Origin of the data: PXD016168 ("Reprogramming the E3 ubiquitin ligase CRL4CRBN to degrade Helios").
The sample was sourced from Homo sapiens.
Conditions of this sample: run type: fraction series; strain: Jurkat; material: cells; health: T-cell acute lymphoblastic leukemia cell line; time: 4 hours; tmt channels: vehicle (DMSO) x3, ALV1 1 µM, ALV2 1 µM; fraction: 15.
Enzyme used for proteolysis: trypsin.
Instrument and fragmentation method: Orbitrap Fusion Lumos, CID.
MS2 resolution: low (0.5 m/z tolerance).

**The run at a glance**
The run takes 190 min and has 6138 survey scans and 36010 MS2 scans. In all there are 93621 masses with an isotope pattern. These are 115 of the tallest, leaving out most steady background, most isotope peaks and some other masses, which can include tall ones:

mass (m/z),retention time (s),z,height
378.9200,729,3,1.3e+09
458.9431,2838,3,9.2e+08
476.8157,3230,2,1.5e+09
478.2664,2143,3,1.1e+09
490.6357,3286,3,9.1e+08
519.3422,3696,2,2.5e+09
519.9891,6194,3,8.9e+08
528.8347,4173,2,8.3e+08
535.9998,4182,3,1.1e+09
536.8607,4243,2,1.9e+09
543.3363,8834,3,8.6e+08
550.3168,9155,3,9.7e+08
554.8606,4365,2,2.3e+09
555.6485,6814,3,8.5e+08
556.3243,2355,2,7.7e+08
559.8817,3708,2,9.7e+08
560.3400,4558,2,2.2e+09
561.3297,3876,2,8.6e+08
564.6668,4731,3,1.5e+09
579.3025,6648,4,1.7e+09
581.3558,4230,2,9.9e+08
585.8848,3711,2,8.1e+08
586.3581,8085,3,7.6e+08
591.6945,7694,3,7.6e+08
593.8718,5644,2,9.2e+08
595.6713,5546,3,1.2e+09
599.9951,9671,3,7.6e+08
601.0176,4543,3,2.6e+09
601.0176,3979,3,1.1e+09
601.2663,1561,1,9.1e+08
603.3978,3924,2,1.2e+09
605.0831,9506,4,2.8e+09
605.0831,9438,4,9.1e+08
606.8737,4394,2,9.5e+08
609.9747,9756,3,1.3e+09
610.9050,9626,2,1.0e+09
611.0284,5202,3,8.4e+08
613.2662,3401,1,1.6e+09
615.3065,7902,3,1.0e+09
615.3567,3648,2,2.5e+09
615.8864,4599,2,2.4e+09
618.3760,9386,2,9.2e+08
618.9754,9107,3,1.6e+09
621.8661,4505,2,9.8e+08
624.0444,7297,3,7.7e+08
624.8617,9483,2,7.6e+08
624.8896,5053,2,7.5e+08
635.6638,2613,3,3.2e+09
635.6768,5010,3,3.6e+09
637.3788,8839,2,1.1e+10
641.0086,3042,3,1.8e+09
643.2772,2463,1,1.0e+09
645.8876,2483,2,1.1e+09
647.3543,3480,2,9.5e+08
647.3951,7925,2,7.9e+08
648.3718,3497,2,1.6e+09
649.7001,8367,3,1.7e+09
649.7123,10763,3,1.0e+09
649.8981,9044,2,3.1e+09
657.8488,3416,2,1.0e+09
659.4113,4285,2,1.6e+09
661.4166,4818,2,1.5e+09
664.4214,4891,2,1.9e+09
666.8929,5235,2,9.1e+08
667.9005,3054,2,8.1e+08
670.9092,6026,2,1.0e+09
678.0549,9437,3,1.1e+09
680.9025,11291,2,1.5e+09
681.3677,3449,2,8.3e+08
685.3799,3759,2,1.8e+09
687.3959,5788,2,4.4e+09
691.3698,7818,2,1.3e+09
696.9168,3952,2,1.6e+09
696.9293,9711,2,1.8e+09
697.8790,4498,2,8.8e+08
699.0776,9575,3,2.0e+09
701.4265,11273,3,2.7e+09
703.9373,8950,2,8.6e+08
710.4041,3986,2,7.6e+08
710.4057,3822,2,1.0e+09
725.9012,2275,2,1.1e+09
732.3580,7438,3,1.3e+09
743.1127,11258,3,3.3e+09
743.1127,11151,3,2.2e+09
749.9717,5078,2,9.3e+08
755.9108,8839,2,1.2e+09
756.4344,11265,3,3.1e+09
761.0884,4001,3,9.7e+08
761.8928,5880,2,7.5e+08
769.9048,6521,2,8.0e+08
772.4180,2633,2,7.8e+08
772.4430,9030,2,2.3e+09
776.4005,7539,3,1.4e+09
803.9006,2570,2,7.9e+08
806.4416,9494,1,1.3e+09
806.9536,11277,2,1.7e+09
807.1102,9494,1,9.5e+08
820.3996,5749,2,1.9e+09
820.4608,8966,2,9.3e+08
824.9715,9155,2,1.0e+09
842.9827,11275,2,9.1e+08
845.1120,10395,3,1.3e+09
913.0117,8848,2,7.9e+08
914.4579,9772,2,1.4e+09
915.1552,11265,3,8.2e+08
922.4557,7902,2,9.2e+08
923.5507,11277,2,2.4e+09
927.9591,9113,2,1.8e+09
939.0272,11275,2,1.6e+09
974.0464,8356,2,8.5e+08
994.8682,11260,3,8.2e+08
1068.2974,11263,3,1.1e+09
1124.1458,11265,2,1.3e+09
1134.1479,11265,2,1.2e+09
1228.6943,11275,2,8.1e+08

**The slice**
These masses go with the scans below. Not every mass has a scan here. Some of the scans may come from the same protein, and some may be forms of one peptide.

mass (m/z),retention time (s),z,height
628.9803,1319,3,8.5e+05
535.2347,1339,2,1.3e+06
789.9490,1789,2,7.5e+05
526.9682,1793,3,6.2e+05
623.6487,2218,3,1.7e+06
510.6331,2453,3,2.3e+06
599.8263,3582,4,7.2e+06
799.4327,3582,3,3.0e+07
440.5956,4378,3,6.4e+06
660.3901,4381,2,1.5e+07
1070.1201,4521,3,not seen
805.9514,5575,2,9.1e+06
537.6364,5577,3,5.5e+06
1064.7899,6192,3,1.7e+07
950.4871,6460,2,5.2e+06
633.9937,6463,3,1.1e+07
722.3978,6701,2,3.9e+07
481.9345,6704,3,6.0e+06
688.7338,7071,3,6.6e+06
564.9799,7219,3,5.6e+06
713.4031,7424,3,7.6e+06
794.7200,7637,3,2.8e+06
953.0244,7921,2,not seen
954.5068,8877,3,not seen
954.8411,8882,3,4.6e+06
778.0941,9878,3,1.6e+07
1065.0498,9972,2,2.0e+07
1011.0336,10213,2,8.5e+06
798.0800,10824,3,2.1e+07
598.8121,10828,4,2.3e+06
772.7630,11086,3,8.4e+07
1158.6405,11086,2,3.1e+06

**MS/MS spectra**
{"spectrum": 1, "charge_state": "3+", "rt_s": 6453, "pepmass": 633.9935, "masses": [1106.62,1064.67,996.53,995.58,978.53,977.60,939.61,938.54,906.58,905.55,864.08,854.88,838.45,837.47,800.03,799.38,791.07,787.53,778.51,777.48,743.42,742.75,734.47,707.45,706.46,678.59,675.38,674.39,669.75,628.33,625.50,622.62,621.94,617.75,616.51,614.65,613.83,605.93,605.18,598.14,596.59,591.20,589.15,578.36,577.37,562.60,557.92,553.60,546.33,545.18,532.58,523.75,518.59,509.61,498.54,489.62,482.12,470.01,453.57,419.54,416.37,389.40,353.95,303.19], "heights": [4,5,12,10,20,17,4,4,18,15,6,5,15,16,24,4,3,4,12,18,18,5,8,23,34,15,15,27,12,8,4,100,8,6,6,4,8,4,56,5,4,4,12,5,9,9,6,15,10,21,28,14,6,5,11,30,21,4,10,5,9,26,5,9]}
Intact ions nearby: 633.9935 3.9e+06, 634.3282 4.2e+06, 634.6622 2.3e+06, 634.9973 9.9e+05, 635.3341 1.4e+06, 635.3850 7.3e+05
What each peak is:
b9-H2O++	605.18
b4+	706.46
b8++	532.58
y5+	674.39
b5++	389.40
b7++	482.12
y8-NH3+	978.53
b5+	777.48
y6+	837.47
y5+ 13C	675.38
b10++	678.59
b6+	905.55
y8++	498.54
y8+	995.58
y2+	303.19
y9++	562.60
y3+	416.37
b3+	577.37
b9++	613.83
y7+	938.54
y7++	470.01
b12++	799.38
ID: [TMT6plex]-YLAEAQGTYEELQR
How sure: 0.99
Source protein: DNA polymerase subunit gamma-1 (POLG, P54098)

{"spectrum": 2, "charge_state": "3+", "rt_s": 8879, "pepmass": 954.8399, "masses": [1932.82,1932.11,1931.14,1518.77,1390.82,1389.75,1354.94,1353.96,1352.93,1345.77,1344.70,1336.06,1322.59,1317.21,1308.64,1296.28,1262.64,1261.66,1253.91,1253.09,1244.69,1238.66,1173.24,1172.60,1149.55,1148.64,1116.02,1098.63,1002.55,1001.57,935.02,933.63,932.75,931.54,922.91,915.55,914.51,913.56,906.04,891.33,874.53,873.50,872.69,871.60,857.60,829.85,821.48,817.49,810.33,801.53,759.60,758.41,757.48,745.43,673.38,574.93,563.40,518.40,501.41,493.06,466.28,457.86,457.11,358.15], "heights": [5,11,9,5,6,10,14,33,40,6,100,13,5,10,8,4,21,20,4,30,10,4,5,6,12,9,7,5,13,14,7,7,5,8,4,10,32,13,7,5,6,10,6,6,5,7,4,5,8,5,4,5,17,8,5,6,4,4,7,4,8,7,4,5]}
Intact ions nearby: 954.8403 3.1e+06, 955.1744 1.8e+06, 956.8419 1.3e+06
What each peak is:
y13+	1344.70
y8-NH3+	914.51
y22++	1253.09
b8+	1261.66
b6+	1001.57
y8-H2O+	913.56
b15+ 13C	1932.11
b5+	873.50
b9+	1389.75
b8-NH3+	1244.69
y8-NH3+ 13C	915.55
b7+	1148.64
b15+	1931.14
y8++	466.28
b4+	745.43
y8+	931.54
b5+ 13C	874.53
y13+ 13C	1345.77
b9+ 13C	1390.82
y21++	1172.60
y16++	857.60
y7-NH3+	817.49
b1+	358.15
y10-NH3+	1098.63
b20++	1238.66
b2+	518.40
ID: [TMT6plex]-QC[Carbamidomethyl]NLQQFIQQTGAALPPPPRPDR at M+1
How sure: 0.45
Other contenders: [TMT6plex]-QC[Carbamidomethyl]NLQQFIQQ[Deamidated]TGAALPPPPRPDR - 0.30; [TMT6plex]-QC[Carbamidomethyl]NLQQFIQ[Deamidated]QTGAALPPPPRPDR - 0.15
A deamidated peptide is hard to tell from a heavier isotope of the unmodified one.
Source protein: Ras association domain-containing protein 7 (RASSF7, Q02833)

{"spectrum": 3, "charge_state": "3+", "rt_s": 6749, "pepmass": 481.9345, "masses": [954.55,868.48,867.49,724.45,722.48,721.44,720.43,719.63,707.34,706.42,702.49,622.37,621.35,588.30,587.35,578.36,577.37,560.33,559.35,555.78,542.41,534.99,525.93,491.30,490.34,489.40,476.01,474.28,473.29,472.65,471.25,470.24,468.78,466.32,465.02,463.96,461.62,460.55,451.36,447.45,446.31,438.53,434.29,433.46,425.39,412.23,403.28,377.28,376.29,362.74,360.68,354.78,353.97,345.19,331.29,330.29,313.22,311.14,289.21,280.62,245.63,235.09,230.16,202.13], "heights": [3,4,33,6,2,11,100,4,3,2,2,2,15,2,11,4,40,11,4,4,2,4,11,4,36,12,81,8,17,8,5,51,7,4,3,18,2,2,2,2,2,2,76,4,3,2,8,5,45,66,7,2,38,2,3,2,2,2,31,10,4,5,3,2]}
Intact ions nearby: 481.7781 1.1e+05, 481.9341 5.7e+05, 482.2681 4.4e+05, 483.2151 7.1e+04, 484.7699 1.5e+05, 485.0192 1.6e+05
What each peak is:
b4+	720.43
precursor-H2O+++	476.01
b5++	434.29
y4++	362.74
y1+	376.29
y3+	577.37
y2+	490.34
b5+	867.49
y3++	289.21
y2-NH3+	473.29
b3+	621.35
b4+ 13C	721.44
y3-NH3+	560.33
b7-H2O++ or y7-NH3++	525.93
b4++	360.68
y4+	724.45
y3-H2O+	559.35
y3+ 13C	578.36
y2+ 13C	491.30
b5+ 13C	868.48
b6+	954.55
y4-H2O+	706.42
b3+ 13C	622.37
ID: [TMT6plex]-FDEVFSNK[TMT6plex]
How sure: 0.99
Source protein: Wings apart-like protein homolog (WAPL, Q7Z5K2)

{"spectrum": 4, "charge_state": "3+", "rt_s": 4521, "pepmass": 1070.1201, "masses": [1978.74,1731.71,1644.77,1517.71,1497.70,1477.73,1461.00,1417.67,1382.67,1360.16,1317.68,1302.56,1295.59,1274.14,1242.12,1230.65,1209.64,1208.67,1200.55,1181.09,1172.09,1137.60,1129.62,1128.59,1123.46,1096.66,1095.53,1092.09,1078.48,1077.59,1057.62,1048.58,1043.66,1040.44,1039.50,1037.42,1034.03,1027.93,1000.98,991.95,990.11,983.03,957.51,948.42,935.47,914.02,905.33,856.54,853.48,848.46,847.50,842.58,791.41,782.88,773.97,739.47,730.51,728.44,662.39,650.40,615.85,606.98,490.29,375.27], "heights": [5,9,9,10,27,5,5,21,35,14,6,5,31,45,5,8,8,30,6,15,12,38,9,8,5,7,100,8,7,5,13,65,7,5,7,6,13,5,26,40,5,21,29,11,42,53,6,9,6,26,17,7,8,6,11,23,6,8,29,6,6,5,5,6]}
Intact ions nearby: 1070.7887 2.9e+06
What each peak is:
y10+	1095.53
b16-H2O++	1048.58
b13++	914.02
b20++	1274.14
y9+	935.47
b15-H2O++	991.95
b17++	1137.60
y13+	1382.67
y12+	1295.59
y11+	1208.67
b14++	957.51
y6+	662.39
y14+	1497.70
y8+	848.46
b15++	1000.98
b4+	739.47
b23++	1417.67
b12-H2O++	847.50
b18++	1181.09
b22++	1360.16
b16++	1057.62
b18-H2O++	1172.09
b14-H2O++	948.42
b11-H2O++	773.97
b25++	1517.71
b7+	1129.62
y15+	1644.77
b12++	856.54
y16+	1731.71
y7+	791.41
b17-H2O++	1128.59
b8+	1230.65
y10-NH3+	1078.48
y10+ 13C	1096.66
b9+	1317.68
b5+	853.48
b11++	782.88
y3+	375.27
b19-H2O++	1200.55
b8++	615.85
y4+	490.29
y10-H2O+	1077.59
b10+	1477.73
b21++	1302.56
y18+	1978.74
y18++	990.11
ID: [TMT6plex]-HC[Carbamidomethyl]LVNM[Oxidation]ETSC[Carbamidomethyl]SFDSSIC[Carbamidomethyl]SGEGDDSLR
How sure: 0.99
Source protein: Wings apart-like protein homolog (WAPL, Q7Z5K2)

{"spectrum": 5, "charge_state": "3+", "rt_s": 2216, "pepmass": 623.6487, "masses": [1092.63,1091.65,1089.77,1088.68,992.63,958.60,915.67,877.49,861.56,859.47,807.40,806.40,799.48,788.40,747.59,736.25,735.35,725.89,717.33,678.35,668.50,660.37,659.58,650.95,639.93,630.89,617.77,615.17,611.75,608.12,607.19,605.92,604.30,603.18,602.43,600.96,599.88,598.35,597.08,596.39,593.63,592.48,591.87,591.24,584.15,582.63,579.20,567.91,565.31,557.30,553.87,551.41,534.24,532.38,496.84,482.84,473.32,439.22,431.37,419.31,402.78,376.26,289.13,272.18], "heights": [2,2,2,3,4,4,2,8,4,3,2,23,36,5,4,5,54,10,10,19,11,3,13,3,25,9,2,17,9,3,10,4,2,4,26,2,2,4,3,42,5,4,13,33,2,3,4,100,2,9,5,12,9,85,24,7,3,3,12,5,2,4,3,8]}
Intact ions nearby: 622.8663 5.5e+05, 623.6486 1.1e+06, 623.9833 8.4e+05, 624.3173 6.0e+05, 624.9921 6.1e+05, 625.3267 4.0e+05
What each peak is:
b10++	567.91
b9++	532.38
y7+	735.35
b11++	596.39
b15++	799.48
y5+	591.24
y13-H2O++	602.43
b12++	639.93
b8++	496.84
y8+	806.40
y6+	678.35
b13-H2O++ or y14++	659.58
b7++	431.37
b3+	551.41
b13++	668.50
y7-H2O+	717.33
b14++	725.89
y13++	611.75
b12-H2O++	630.89
y4+	534.24
y9+	877.49
y2+	272.18
y8-H2O+	788.40
y3+	419.31
y7+ 13C	736.25
b8+	992.63
b5+	747.59
b7+	861.56
y9++	439.22
y8+ 13C	807.40
b6++	402.78
ID: [TMT6plex]-HALPVGGMAAGSGDM[Oxidation]PR
How sure: 0.99
Source protein: T-complex protein 11-like protein 1 (TCP11L1, Q9NUJ3)

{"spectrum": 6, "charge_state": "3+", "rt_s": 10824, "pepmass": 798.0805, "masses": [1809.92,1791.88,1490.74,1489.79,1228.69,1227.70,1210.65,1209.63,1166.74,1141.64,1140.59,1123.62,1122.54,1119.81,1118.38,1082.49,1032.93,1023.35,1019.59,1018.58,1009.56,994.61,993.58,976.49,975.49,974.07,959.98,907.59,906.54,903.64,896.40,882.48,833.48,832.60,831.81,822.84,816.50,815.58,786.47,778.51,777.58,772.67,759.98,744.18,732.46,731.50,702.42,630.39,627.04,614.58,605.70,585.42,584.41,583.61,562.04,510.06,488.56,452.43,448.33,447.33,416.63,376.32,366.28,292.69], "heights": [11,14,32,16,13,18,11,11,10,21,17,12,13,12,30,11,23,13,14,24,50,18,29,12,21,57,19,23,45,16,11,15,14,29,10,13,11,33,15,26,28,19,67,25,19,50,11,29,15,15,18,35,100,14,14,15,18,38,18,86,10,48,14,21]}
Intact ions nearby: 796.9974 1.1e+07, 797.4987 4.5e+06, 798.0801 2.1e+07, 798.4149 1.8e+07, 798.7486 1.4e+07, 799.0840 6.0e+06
What each peak is:
y3+	584.41
y2+	447.33
y4+	731.50
y1+	376.32
b6+	906.54
y6++	452.43
y3+ 13C	585.42
b7+	993.58
b4+	630.39
y5+	832.60
b5+	777.58
y11++	744.18
y7+	1018.58
y16++	1032.93
b6+ 13C	907.59
y3++	292.69
b7-H2O+	975.49
y4+ 13C	732.46
b9+	1227.70
y2+ 13C	448.33
b7+ 13C	994.61
b8+	1140.59
y6+	903.64
b11+	1489.79
y7++	510.06
b9++	614.58
y9++	627.04
y7+ 13C	1019.59
y5+ 13C	833.48
y4++	366.28
b8-H2O++	562.04
y8++	583.61
b9+ 13C	1228.69
b7-H2O+ 13C	976.49
b9-H2O+	1209.63
b13++	831.81
ID: [TMT6plex]-VATEFESFSFDATFHAK[TMT6plex]
How sure: 0.99
Source protein: Caspase-3 (CASP3, P42574)

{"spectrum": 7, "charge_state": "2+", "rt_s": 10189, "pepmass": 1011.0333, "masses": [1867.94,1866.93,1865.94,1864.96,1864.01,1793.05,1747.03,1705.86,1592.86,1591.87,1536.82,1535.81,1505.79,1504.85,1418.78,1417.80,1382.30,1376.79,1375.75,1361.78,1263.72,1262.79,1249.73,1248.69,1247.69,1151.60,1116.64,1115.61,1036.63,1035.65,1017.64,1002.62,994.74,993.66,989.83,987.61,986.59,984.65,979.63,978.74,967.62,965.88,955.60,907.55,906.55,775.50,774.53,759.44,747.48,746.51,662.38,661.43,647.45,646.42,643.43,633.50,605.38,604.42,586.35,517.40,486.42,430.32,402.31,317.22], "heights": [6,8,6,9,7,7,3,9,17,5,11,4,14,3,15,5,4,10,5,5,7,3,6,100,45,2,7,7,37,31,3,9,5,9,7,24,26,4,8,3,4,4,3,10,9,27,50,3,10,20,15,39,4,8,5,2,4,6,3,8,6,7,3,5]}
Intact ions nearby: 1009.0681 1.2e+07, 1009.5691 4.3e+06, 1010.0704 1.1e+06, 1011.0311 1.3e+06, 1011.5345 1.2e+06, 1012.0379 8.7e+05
What each peak is:
b6+	774.53
y10+	1247.69
b5+	661.43
y8+	1035.65
b6+ 13C	775.50
b8+	986.59
a6+	746.51
b5+ 13C	662.38
y7+	906.55
b3+	517.40
y5+	646.42
b2+	430.32
b9+	1115.61
b4+	604.42
y4+	486.42
b5-H2O+	643.43
y14+	1591.87
y12+	1417.80
b1+	317.22
b11+	1375.75
b12+	1535.81
y5+ 13C	647.45
b10+	1262.79
y8-H2O+	1017.64
b4-H2O+	586.35
y6+	759.44
y13+	1504.85
a2+	402.31
a5+	633.50
ID: [TMT6plex]-SLSSGIPDEFIC[Carbamidomethyl]PITR
How sure: 0.99
Source protein: WD repeat, SAM and U-box domain-containing protein 1 (WDSUB1, Q8N9V3)

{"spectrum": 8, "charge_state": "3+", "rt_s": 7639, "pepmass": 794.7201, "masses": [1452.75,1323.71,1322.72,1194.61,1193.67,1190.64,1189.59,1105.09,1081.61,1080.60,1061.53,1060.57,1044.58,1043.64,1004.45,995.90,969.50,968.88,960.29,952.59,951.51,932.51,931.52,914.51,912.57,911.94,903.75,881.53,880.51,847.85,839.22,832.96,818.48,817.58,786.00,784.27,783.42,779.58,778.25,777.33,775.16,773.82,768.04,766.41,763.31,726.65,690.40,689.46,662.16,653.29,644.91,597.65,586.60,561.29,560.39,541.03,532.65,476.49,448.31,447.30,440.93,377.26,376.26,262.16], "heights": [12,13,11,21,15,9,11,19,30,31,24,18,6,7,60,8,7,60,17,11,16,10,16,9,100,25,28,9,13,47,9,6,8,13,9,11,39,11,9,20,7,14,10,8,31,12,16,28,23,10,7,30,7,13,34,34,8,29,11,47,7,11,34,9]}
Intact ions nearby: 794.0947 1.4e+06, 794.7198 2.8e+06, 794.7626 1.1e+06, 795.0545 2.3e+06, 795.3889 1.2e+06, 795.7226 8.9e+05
What each peak is:
b14++	968.88
b15++	1004.45
y4+	447.30
b12++	847.85
b11++	783.42
y3+	376.26
b7++	541.03
y5+	560.39
b7+	1080.60
b6++	476.49
y6+	689.46
b13++	911.94
b9++	662.16
y9+	1060.57
y8+	931.52
b6+	951.51
y6+ 13C	690.40
b8+	1193.67
y5+ 13C	561.29
y7+	817.58
b5+	880.51
b10++	726.65
y10+	1189.59
b9+	1322.72
b6+ 13C	952.59
y4+ 13C	448.31
y8+ 13C	932.51
b3+	653.29
y10+ 13C	1190.64
y8-NH3+	914.51
y2+	262.16
b5+ 13C	881.53
y7+ 13C	818.48
b4+	766.41
b5++	440.93
y9-NH3+	1043.64
ID: [TMT6plex]-FEM[Oxidation]LNAELEENQELANSR
How sure: 0.99
Source protein: E3 ubiquitin-protein ligase BRE1B (RNF40, O75150)

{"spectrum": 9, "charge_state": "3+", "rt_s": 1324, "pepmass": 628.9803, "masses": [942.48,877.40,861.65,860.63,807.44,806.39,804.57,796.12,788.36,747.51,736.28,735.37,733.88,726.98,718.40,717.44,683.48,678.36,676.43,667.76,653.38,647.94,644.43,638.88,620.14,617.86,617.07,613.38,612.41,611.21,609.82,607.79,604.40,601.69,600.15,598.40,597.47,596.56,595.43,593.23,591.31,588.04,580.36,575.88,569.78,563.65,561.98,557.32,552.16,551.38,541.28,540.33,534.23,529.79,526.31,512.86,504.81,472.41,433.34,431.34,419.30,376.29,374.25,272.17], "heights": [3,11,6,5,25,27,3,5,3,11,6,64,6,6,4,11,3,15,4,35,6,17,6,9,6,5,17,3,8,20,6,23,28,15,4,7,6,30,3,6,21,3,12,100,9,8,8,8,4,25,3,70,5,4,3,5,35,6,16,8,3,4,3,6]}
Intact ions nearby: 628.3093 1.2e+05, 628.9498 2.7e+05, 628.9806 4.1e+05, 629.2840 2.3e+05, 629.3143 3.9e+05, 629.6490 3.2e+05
Compared with scan 5, the neutral mass is about 15.99 Da heavier. Shared peaks include scan 5's y2+, y3+, y4+, y5+, y6+, y7+, y8+ and y9+. Moved by the same mass, divided by the ion's charge: scan 5's b8++ to 504.81, b9++ to 540.33, b10++ to 575.88, b11++ to 604.40, b12++ to 647.94.
What each peak is:
b10++	575.88
b9++	540.33
y7+	735.37
y14++	667.76
b8++	504.81
b11++	604.40
y8+	806.39
b3+	551.38
y5+	591.31
b12++	647.94
y6+	678.36
b5+	747.51
y9+	877.40
y12++	569.78
b12-H2O++	638.88
b7++	431.34
y2+	272.17
b7+	861.65
b14++	733.88
y7+ 13C	736.28
y4+	534.23
y10++	512.86
b13++	676.43
b6+	804.57
y3+	419.30
ID: [TMT6plex]-HALPVGGM[Oxidation]AAGSGDM[Oxidation]PR
How sure: 0.99
Source protein: T-complex protein 11-like protein 1 (TCP11L1, Q9NUJ3)

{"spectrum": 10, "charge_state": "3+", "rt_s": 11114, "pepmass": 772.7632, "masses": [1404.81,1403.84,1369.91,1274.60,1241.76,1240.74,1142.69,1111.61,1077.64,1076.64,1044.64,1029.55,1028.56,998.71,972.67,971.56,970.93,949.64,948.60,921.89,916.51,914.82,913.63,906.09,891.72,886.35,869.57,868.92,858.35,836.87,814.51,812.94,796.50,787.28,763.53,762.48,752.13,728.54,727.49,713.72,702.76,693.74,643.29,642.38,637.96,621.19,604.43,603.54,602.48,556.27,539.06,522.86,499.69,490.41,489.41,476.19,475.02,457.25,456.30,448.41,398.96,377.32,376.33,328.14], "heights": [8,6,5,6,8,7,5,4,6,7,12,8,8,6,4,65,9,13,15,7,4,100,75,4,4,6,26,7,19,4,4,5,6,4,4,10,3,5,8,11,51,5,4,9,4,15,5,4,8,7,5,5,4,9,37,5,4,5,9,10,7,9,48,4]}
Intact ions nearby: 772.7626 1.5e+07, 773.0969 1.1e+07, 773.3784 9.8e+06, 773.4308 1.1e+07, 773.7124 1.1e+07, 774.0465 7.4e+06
What each peak is:
b15++	914.82
b7+	913.63
y10++	702.76
y1+	376.33
y2+	489.41
b14++	858.35
b10++	621.19
y6+	948.60
b12++	713.72
y4+	762.48
y2+ 13C	490.41
y1+ 13C	377.32
y3+	602.48
b5+	727.49
b10+	1240.74
y7+	1076.64
b6-H2O+	796.50
y7+ 13C	1077.64
y10+	1403.84
b5+ 13C	728.54
y4+ 13C	763.53
b6+	814.51
y3+ 13C	603.54
y11++	752.13
ID: [TMT6plex]-EGPTLSVPMVQGEC[Carbamidomethyl]LLK[TMT6plex]
How sure: 0.99
Source protein: Zinc phosphodiesterase ELAC protein 2 (ELAC2, Q9BQ52)

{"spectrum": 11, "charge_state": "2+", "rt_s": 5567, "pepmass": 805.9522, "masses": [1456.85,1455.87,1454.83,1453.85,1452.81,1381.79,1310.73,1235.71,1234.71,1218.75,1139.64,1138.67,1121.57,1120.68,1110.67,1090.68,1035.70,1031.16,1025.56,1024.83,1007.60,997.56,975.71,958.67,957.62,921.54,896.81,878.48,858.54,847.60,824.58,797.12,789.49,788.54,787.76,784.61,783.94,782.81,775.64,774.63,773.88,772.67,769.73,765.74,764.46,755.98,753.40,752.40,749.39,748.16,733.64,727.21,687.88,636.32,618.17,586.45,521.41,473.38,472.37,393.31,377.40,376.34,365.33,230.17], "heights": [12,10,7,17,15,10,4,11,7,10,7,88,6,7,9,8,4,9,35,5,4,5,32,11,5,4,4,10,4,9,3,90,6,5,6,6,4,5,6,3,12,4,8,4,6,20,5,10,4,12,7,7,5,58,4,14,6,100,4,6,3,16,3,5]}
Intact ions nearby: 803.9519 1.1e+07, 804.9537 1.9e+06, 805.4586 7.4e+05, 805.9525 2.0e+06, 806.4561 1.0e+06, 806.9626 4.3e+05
What each peak is:
y2+	473.38
precursor-H2O++	797.12
b7+	1138.67
b3+	636.32
b6+	1025.56
y6+	975.71
y1+	376.34
y3+	586.45
y6-NH3+	958.67
b8+	1235.71
y8+	1218.75
b5+	878.48
a7+	1110.67
y5+	847.60
y7+	1090.68
b7+ 13C	1139.64
y4+	733.64
b7-H2O+	1120.68
b2+	521.41
b4+	764.46
b1+	393.31
a6+	997.56
y6-H2O+	957.62
b6-H2O+	1007.60
a1+	365.33
y1+ 13C	377.40
ID: [TMT6plex]-YQDQNFLPK[TMT6plex]
How sure: 0.99
Source protein: Coiled-coil domain-containing protein 15 (CCDC15, Q0P6D6)

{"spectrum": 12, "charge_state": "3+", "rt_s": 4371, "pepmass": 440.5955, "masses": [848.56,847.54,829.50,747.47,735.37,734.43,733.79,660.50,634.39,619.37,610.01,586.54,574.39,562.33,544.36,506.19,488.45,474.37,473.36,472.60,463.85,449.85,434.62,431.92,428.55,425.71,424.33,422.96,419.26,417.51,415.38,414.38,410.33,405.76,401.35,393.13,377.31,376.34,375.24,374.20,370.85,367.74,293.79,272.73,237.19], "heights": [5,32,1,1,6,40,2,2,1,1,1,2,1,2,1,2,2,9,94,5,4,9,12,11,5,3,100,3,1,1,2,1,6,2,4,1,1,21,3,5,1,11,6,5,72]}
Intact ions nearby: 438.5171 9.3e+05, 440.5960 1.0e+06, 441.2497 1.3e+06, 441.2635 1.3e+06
What each peak is:
b6++	424.33
y2+	473.36
y2++	237.19
b5+	734.43
b6+	847.54
y1+	376.34
precursor-H2O+++	434.62
b5++	367.74
y2+ 13C	474.37
b5+ 13C	735.37
y3++	293.79
b6+ 13C	848.56
b4+	619.37
ID: [TMT6plex]-FGQGDLPK[TMT6plex]
How sure: 0.90

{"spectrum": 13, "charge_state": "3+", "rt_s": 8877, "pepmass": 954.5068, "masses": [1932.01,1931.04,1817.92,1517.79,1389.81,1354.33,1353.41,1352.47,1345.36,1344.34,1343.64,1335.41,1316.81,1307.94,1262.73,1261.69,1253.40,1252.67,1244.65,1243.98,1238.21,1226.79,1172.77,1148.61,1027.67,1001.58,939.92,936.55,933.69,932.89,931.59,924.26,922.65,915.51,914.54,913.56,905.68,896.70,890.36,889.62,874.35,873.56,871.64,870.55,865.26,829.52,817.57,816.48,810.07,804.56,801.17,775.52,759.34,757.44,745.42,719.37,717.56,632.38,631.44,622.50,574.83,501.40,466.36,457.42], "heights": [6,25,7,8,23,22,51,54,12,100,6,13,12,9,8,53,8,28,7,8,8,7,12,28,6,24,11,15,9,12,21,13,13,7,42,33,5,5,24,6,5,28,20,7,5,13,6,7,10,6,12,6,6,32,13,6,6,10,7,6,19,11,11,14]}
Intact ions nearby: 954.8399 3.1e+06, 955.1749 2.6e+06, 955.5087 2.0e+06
What each peak is:
b22++	1344.34
b8+	1261.69
y8-NH3+	914.54
y8-H2O+	913.56
b7+	1148.61
y22++	1252.67
b5+	873.56
b15+	1931.04
b6+	1001.58
b9+	1389.81
y8+	931.59
b7++	574.83
b22-H2O++	1335.41
b12-H2O++ or y22-H2O+++	829.52
b4+	745.42
y21++	1172.77
y15++ or b11-H2O++	801.17
b6++ or b2-NH3+	501.40
y8++	466.36
b11++	810.07
b3+	632.38
b8+ 13C	1262.73
b20++	1238.21
b10+	1517.79
b8++	631.44
y12-NH3+	1226.79
y7-H2O+	816.48
y8-NH3+ 13C	915.51
b14+	1817.92
b8-NH3+	1244.65
b15+ 13C	1932.01
y9-NH3+	1027.67
y6-H2O+	719.37
ID: [TMT6plex]-QC[Carbamidomethyl]NLQQFIQQTGAALPPPPRPDR
How sure: 0.99
Source protein: Ras association domain-containing protein 7 (RASSF7, Q02833)

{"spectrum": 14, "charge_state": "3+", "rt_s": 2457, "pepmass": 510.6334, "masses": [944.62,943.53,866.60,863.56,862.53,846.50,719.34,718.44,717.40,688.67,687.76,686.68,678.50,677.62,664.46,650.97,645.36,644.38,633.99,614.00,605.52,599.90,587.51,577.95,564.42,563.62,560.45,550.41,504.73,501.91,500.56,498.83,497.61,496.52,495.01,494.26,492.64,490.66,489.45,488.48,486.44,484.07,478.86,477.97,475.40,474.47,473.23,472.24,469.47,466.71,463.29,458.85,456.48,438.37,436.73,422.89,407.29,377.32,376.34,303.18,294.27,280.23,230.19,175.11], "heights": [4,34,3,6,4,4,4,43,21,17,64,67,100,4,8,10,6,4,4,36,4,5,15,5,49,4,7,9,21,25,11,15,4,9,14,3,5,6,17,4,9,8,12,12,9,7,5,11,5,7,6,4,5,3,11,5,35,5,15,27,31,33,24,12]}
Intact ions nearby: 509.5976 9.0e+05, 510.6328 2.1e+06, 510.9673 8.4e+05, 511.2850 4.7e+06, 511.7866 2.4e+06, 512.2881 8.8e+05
What each peak is:
b7++	678.50
b5++	564.42
b6++	614.00
b3++	407.29
y7+	943.53
b1++	294.27
precursor-H2O+++	504.73
y5+	717.40
b1+	587.51
y1+	175.11
b4++	500.56
y7++	472.24
y6+	846.50
y7+ 13C	944.62
ID: [TMT6plex]-K[TMT6plex]PEWQVER
How sure: 0.99
Source protein: Probable ATP-dependent RNA helicase DDX10 (DDX10, Q13206)

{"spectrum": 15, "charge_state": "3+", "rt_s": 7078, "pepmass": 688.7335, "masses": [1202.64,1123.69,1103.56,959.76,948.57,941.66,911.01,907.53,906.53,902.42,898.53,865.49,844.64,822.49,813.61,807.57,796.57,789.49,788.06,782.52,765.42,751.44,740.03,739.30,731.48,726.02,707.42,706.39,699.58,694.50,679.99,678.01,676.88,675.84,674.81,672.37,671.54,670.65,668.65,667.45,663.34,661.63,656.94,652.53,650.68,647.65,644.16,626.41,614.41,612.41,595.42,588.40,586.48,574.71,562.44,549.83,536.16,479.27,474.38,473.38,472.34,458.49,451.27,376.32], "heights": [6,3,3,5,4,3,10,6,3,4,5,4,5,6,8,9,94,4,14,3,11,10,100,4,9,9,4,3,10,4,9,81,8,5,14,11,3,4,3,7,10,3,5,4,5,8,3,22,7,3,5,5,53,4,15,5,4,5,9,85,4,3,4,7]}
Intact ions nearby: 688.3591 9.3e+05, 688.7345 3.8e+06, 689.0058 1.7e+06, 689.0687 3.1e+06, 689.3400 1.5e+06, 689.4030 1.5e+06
What each peak is:
b11++	740.03
b12++	796.57
y2+	473.38
y3+	586.48
b9++	626.41
b8++	562.44
b10-H2O++ or b10-NH3++	674.81
y4+	699.58
b5+	807.57
y2+ 13C	474.38
y5+	813.61
y1+	376.32
b3+	595.42
b4+	694.50
b5-H2O+	789.49
y6+	941.66
b8+	1123.69
b2+	458.49
ID: [TMT6plex]-DLHVLSNDQNILPK[TMT6plex]
How sure: 0.99
Source protein: Coiled-coil domain-containing protein 15 (CCDC15, Q0P6D6)

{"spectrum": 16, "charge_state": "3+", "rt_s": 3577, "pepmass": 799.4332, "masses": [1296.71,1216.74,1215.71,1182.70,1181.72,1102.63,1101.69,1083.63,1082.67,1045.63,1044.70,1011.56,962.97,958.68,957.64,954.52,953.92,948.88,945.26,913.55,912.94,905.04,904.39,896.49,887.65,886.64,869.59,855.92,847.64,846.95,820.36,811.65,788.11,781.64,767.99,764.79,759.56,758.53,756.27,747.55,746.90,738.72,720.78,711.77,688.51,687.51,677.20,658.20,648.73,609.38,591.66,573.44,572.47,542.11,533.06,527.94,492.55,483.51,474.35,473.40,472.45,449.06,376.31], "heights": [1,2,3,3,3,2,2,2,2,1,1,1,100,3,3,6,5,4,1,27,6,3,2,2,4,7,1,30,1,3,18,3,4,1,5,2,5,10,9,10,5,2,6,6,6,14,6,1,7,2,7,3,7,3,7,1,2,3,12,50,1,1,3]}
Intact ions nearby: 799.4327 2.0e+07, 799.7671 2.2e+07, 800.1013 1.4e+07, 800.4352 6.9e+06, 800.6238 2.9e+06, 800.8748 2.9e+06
What each peak is:
y17++ or b17++	962.97
y2+	473.40
b15++	855.92
b14++	820.36
y4+	687.51
y2+ 13C	474.35
y5+	758.53
b13++	756.27
y3+	572.47
y6+	886.64
b16++	912.94
y4+ 13C	688.51
y5+ 13C	759.56
b13-H2O++	746.90
y6+ 13C	887.65
y7+	957.64
y1+	376.31
b9+	1181.72
y10+	1215.71
y3+ 13C	573.44
y9+	1101.69
b8+	1082.67
y10+ 13C	1216.74
b6+	896.49
b3+	609.38
ID: [TMT6plex]-ELHTADSVVNGSAQADVPK[TMT6plex]
How sure: 0.99
Source protein: Protein KTI12 homolog (KTI12, Q96EK9)

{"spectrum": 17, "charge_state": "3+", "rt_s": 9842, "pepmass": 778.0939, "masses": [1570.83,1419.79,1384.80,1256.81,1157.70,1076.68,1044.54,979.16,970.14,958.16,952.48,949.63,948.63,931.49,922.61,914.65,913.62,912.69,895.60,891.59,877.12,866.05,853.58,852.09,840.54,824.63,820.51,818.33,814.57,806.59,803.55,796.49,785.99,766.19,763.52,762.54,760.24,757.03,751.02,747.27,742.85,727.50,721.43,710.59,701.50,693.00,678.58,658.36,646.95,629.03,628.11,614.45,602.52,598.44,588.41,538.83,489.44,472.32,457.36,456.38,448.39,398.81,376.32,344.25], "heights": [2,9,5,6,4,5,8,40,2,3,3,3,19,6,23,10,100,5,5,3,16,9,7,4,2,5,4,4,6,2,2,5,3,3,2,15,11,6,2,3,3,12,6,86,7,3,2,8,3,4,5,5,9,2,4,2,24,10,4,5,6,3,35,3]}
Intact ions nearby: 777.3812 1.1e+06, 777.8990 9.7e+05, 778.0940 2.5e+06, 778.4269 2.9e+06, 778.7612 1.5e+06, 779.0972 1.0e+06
Against scan 10, this peptide measures about 15.99 Da heavier. Recurring here: that scan's b6+, b7+, y1+, y2+, y3+, y4+, y6+ and y7+. Moved by the same mass, divided by the ion's charge: that scan's b10+ to 1256.81, b12++ to 721.43, b14++ to 866.05, b15++ to 922.61, y10+ to 1419.79.
What each peak is:
b7+	913.62
y10++	710.59
b16++	979.16
y1+	376.32
y2+	489.44
b15++	922.61
y6+	948.63
y4+	762.54
b5+	727.50
y11++	760.24
y2-NH3+	472.32
b7+ 13C	914.65
y10+	1419.79
y3+	602.52
b14++	866.05
b6+	814.57
b12++	721.43
b10+	1256.81
y7+	1076.68
b6-H2O+	796.49
b7-H2O+	895.60
b11+	1384.80
b4+	614.45
y8++	588.41
b9+	1157.70
b11++	693.00
b13++	785.99
y5+	891.59
y6+ 13C	949.63
y11-H2O++	751.02
b16-H2O++	970.14
y7++	538.83
y4+ 13C	763.52
b13+	1570.83
y12++	803.55
ID: [TMT6plex]-EGPTLSVPM[Oxidation]VQGEC[Carbamidomethyl]LLK[TMT6plex]
How sure: 0.99
Source protein: Zinc phosphodiesterase ELAC protein 2 (ELAC2, Q9BQ52)

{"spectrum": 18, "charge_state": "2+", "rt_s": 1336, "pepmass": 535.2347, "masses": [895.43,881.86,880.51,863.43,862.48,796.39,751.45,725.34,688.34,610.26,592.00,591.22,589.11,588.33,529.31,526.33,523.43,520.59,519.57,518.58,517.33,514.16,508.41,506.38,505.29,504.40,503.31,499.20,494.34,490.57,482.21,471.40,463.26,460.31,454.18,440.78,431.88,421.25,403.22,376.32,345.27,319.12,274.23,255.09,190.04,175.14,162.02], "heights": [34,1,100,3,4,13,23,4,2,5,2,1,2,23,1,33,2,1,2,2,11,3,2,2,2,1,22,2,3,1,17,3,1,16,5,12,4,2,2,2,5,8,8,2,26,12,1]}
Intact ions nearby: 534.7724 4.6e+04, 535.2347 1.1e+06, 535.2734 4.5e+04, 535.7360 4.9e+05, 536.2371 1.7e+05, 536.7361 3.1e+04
What each peak is:
y7+	880.51
b7+	895.43
precursor-H2O++	526.33
b1+	190.04
y6+	751.45
y5+	588.33
b3+	482.21
y4+	460.31
b6+	796.39
y7++	440.78
y1+	175.14
b2+	319.12
y2+	274.23
a3+	454.18
y3+	345.27
b4+	610.26
y7-H2O+	862.48
b5+	725.34
y7-H2O++	431.88
ID: [Acetyl]-M[Oxidation]EYQDAVR
How sure: 0.99
Source protein: Folylpolyglutamate synthase, mitochondrial (FPGS, Q05932)

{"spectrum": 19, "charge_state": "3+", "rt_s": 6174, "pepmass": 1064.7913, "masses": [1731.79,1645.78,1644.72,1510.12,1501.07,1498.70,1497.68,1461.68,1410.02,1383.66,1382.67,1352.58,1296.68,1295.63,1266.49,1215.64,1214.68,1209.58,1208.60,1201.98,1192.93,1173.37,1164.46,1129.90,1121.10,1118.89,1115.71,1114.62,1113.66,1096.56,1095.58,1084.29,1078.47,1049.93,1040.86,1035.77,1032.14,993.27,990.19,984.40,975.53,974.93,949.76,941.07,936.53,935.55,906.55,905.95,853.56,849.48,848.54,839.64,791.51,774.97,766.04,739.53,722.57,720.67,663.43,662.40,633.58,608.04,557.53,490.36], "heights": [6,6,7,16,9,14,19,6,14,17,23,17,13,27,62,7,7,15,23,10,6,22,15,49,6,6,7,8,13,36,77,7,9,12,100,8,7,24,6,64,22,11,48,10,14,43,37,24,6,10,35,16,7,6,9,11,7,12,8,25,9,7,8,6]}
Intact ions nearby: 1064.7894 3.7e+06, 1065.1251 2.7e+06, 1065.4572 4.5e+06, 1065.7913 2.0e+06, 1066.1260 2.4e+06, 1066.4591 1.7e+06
Against scan 4, the neutral mass is about 15.99 Da lighter. Recurring here: scan 4's y10+, y11+, y12+, y13+, y14+, y15+, y16+ and y18++. Moved by the same mass, divided by the ion's charge: scan 4's b7+ to 1113.66, b8+ to 1214.68, b8++ to 608.04, b10+ to 1461.68, b11++ to 774.97.
What each peak is:
y19++	1040.86
y10+	1095.58
b20++	1266.49
b17++	1129.90
b14++	949.76
y9+	935.55
y10+ 13C	1096.56
y8+	848.54
y12+	1295.63
y6+	662.40
b13++	905.95
b15++	993.27
y13+	1382.67
y11+	1208.60
b18++	1173.37
y14+	1497.68
y13+ 13C	1383.66
b25++	1510.12
y11+ 13C	1209.58
y9+ 13C	936.53
y14+ 13C	1498.70
b23++	1410.02
y12+ 13C	1296.68
b7+	1113.66
b16++	1049.93
b4+	739.53
b19++	1201.98
y8+ 13C	849.48
y10-NH3+	1078.47
b7++	557.53
b7+ 13C	1114.62
y6+ 13C	663.43
b8++	608.04
b8+	1214.68
y15+	1644.72
y7+	791.51
b8+ 13C	1215.64
y4+	490.36
b11++	774.97
b5+	853.56
y16+	1731.79
y18++	990.19
y15+ 13C	1645.78
b10+	1461.68
ID: [TMT6plex]-HC[Carbamidomethyl]LVNMETSC[Carbamidomethyl]SFDSSIC[Carbamidomethyl]SGEGDDSLR
How sure: 0.99
Source protein: Wings apart-like protein homolog (WAPL, Q7Z5K2)

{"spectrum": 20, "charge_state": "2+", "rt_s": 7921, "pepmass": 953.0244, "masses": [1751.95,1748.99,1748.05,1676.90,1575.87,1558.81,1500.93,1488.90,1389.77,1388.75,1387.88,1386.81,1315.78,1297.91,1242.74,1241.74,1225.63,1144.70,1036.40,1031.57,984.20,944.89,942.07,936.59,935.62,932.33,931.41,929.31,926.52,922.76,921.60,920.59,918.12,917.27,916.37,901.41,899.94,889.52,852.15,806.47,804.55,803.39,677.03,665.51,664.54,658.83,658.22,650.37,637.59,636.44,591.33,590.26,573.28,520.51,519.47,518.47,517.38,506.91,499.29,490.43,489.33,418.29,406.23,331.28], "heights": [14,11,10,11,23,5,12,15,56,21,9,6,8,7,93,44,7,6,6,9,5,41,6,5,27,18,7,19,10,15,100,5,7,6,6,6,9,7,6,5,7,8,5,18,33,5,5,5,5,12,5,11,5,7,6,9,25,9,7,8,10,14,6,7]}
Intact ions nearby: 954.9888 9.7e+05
What each peak is:
y12+	1241.74
precursor-NH3++	944.89
b4+	664.54
b3+	517.38
y13+	1388.75
b4+ 13C	665.51
b2+	418.29
a4+	636.44
y6+	590.26
a3+	489.33
y10-H2O++	506.91
b3+ 13C	518.47
b10+	1315.78
y8+	803.39
b1+	331.28
b3-H2O+	499.29
y4+	406.23
b11+	1386.81
y11+	1144.70
y6+ 13C	591.33
ID: [TMT6plex]-TSVFPNNLNVAIGSSR
How sure: 0.99
Source protein: Coiled-coil domain-containing protein 15 (CCDC15, Q0P6D6)

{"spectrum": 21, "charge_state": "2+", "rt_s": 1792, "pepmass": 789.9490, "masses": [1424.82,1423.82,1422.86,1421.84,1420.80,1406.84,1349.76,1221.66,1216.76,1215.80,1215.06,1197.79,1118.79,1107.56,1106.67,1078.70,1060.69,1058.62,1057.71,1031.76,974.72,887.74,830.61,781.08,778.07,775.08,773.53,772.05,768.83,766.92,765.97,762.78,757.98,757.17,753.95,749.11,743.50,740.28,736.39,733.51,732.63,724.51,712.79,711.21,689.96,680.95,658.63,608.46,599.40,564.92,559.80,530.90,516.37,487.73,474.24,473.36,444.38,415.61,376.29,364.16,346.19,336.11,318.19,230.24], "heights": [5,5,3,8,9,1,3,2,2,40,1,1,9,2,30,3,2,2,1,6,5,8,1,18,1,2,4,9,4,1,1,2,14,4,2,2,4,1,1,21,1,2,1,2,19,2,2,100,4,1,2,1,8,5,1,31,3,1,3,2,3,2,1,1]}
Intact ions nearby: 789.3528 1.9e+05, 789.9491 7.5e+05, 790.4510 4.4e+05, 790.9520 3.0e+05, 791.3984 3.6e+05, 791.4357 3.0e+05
What each peak is:
y8++	608.46
y8+	1215.80
y2+	473.36
b9+	1106.67
y10++	733.51
y9++	689.96
precursor-H2O++	781.08
y7+	1118.79
y6++	516.37
y4+	887.74
y6+	1031.76
y5+	974.72
a9+	1078.70
y1+	376.29
b3-H2O+	346.19
y7++	559.80
b9+ 13C	1107.56
y10-H2O++	724.51
y8+ 13C	1216.76
y2+ 13C	474.24
ID: [Acetyl]-ASYPSGSGK[TMT6plex]PK[TMT6plex]
How sure: 0.99
Source protein: AMP deaminase 2 (AMPD2, Q01433)

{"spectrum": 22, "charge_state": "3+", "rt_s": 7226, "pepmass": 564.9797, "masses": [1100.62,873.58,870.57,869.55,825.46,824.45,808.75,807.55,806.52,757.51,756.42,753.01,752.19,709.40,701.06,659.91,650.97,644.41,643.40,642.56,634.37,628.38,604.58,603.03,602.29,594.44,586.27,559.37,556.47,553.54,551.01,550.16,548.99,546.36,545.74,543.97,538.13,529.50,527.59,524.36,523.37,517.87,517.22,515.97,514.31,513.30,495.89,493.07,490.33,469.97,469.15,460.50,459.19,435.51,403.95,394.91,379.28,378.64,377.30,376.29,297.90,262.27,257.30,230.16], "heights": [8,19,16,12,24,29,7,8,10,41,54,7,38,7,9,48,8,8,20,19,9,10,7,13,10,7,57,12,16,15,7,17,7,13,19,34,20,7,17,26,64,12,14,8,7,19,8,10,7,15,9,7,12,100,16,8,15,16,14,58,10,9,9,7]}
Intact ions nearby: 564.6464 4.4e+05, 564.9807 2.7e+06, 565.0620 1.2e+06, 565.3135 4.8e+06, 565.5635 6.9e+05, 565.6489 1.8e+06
What each peak is: -
ID: no reliable match

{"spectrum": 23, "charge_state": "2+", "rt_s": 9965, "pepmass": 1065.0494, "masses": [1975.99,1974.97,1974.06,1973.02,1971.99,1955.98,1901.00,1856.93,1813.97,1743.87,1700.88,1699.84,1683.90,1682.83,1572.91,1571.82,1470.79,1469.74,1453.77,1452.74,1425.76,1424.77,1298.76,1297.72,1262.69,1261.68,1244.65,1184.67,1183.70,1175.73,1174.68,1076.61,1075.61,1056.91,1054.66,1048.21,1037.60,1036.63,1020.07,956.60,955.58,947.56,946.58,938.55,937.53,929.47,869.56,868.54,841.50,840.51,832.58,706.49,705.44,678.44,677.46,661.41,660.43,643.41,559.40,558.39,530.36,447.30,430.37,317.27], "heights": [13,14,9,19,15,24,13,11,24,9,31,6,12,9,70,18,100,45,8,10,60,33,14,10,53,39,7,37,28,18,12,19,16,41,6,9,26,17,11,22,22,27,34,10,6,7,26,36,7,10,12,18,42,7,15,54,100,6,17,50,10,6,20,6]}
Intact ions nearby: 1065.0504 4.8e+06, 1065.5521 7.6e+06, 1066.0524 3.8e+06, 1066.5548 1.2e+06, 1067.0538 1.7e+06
What each peak is:
y5+	660.43
y5+ 13C	661.41
b3+	558.39
b11+	1469.74
b4+	705.44
precursor-NH3++	1056.91
y11+	1261.68
b5+	868.54
y8+	946.58
y12+	1424.77
b8+	1183.70
b7-NH3+	1037.60
b6+	955.58
b2+	430.37
y13+	1571.82
b4+ 13C	706.49
b7-H2O+	1036.63
b3+ 13C	559.40
y9+	1075.61
a4+	677.46
y10+	1174.68
y7+	832.58
a5+	840.51
a3+	530.36
b11-NH3+	1452.74
b6-NH3+	938.55
b9+	1297.72
y14-NH3+	1682.83
b11-NH3+ 13C	1453.77
y11-NH3+	1244.65
y8-NH3+	929.47
b7+	1054.66
y5-NH3+	643.41
b1+	317.27
y14+	1699.84
b6-H2O+	937.53
ID: [TMT6plex]-SLQFYSVENGDC[Carbamidomethyl]LLVR
How sure: 0.99
Source protein: Tubulin-specific chaperone E (TBCE, Q15813)

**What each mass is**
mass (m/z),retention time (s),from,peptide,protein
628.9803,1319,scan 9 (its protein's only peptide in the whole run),[TMT6plex]-HALPVGGM[Oxidation]AAGSGDM[Oxidation]PR,TCP11L1 (rests on one peptide)
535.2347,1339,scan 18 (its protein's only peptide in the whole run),[Acetyl]-M[Oxidation]EYQDAVR,FPGS (rests on one peptide)
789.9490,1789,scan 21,[Acetyl]-ASYPSGSGK[TMT6plex]PK[TMT6plex],AMPD2
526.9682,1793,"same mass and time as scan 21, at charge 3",[Acetyl]-ASYPSGSGK[TMT6plex]PK[TMT6plex],AMPD2
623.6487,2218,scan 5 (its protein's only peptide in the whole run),[TMT6plex]-HALPVGGMAAGSGDM[Oxidation]PR,TCP11L1 (rests on one peptide)
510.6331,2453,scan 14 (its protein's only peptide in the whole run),[TMT6plex]-K[TMT6plex]PEWQVER,DDX10 (rests on one peptide)
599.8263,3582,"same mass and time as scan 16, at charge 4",[TMT6plex]-ELHTADSVVNGSAQADVPK[TMT6plex],KTI12
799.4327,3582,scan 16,[TMT6plex]-ELHTADSVVNGSAQADVPK[TMT6plex],KTI12
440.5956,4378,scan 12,[TMT6plex]-FGQGDLPK[TMT6plex],-
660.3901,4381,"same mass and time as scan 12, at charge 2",[TMT6plex]-FGQGDLPK[TMT6plex],-
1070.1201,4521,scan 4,[TMT6plex]-HC[Carbamidomethyl]LVNM[Oxidation]ETSC[Carbamidomethyl]SFDSSIC[Carbamidomethyl]SGEGDDSLR,WAPL
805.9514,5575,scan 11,[TMT6plex]-YQDQNFLPK[TMT6plex],CCDC15
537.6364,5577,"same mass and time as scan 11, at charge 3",[TMT6plex]-YQDQNFLPK[TMT6plex],CCDC15
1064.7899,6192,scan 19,[TMT6plex]-HC[Carbamidomethyl]LVNMETSC[Carbamidomethyl]SFDSSIC[Carbamidomethyl]SGEGDDSLR,WAPL
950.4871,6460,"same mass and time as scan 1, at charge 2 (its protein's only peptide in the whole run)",[TMT6plex]-YLAEAQGTYEELQR,POLG (rests on one peptide)
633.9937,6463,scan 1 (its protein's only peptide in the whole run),[TMT6plex]-YLAEAQGTYEELQR,POLG (rests on one peptide)
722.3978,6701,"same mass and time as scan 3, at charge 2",[TMT6plex]-FDEVFSNK[TMT6plex],WAPL
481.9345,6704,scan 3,[TMT6plex]-FDEVFSNK[TMT6plex],WAPL
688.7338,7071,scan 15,[TMT6plex]-DLHVLSNDQNILPK[TMT6plex],CCDC15
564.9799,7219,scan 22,unlabelled,-
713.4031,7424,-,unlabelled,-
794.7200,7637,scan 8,[TMT6plex]-FEM[Oxidation]LNAELEENQELANSR,RNF40
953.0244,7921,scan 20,[TMT6plex]-TSVFPNNLNVAIGSSR,CCDC15
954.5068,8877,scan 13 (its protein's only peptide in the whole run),[TMT6plex]-QC[Carbamidomethyl]NLQQFIQQTGAALPPPPRPDR,RASSF7 (rests on one peptide)
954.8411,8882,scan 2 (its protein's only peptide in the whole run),[TMT6plex]-QC[Carbamidomethyl]NLQQFIQQTGAALPPPPRPDR at M+1 (uncertain),RASSF7 (rests on one peptide)
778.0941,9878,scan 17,[TMT6plex]-EGPTLSVPM[Oxidation]VQGEC[Carbamidomethyl]LLK[TMT6plex],ELAC2
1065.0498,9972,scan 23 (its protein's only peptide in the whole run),[TMT6plex]-SLQFYSVENGDC[Carbamidomethyl]LLVR,TBCE (rests on one peptide)
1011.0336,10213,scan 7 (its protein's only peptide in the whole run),[TMT6plex]-SLSSGIPDEFIC[Carbamidomethyl]PITR,WDSUB1 (rests on one peptide)
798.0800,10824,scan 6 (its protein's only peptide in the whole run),[TMT6plex]-VATEFESFSFDATFHAK[TMT6plex],CASP3 (rests on one peptide)
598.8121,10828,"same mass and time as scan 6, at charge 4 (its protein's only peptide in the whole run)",[TMT6plex]-VATEFESFSFDATFHAK[TMT6plex],CASP3 (rests on one peptide)
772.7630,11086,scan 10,[TMT6plex]-EGPTLSVPMVQGEC[Carbamidomethyl]LLK[TMT6plex],ELAC2
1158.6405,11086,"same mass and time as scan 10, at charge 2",[TMT6plex]-EGPTLSVPMVQGEC[Carbamidomethyl]LLK[TMT6plex],ELAC2

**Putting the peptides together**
- Scans 3, 4 and 19: 2 peptides of Wings apart-like protein homolog (WAPL, Q7Z5K2). These scans cover residues 20-27 and 1000-1025 of its 1190 residues.
- Scans 11, 15 and 20: 3 peptides of Coiled-coil domain-containing protein 15 (CCDC15, Q0P6D6). These scans cover residues 130-145, 467-475 and 612-625 of its 951 residues.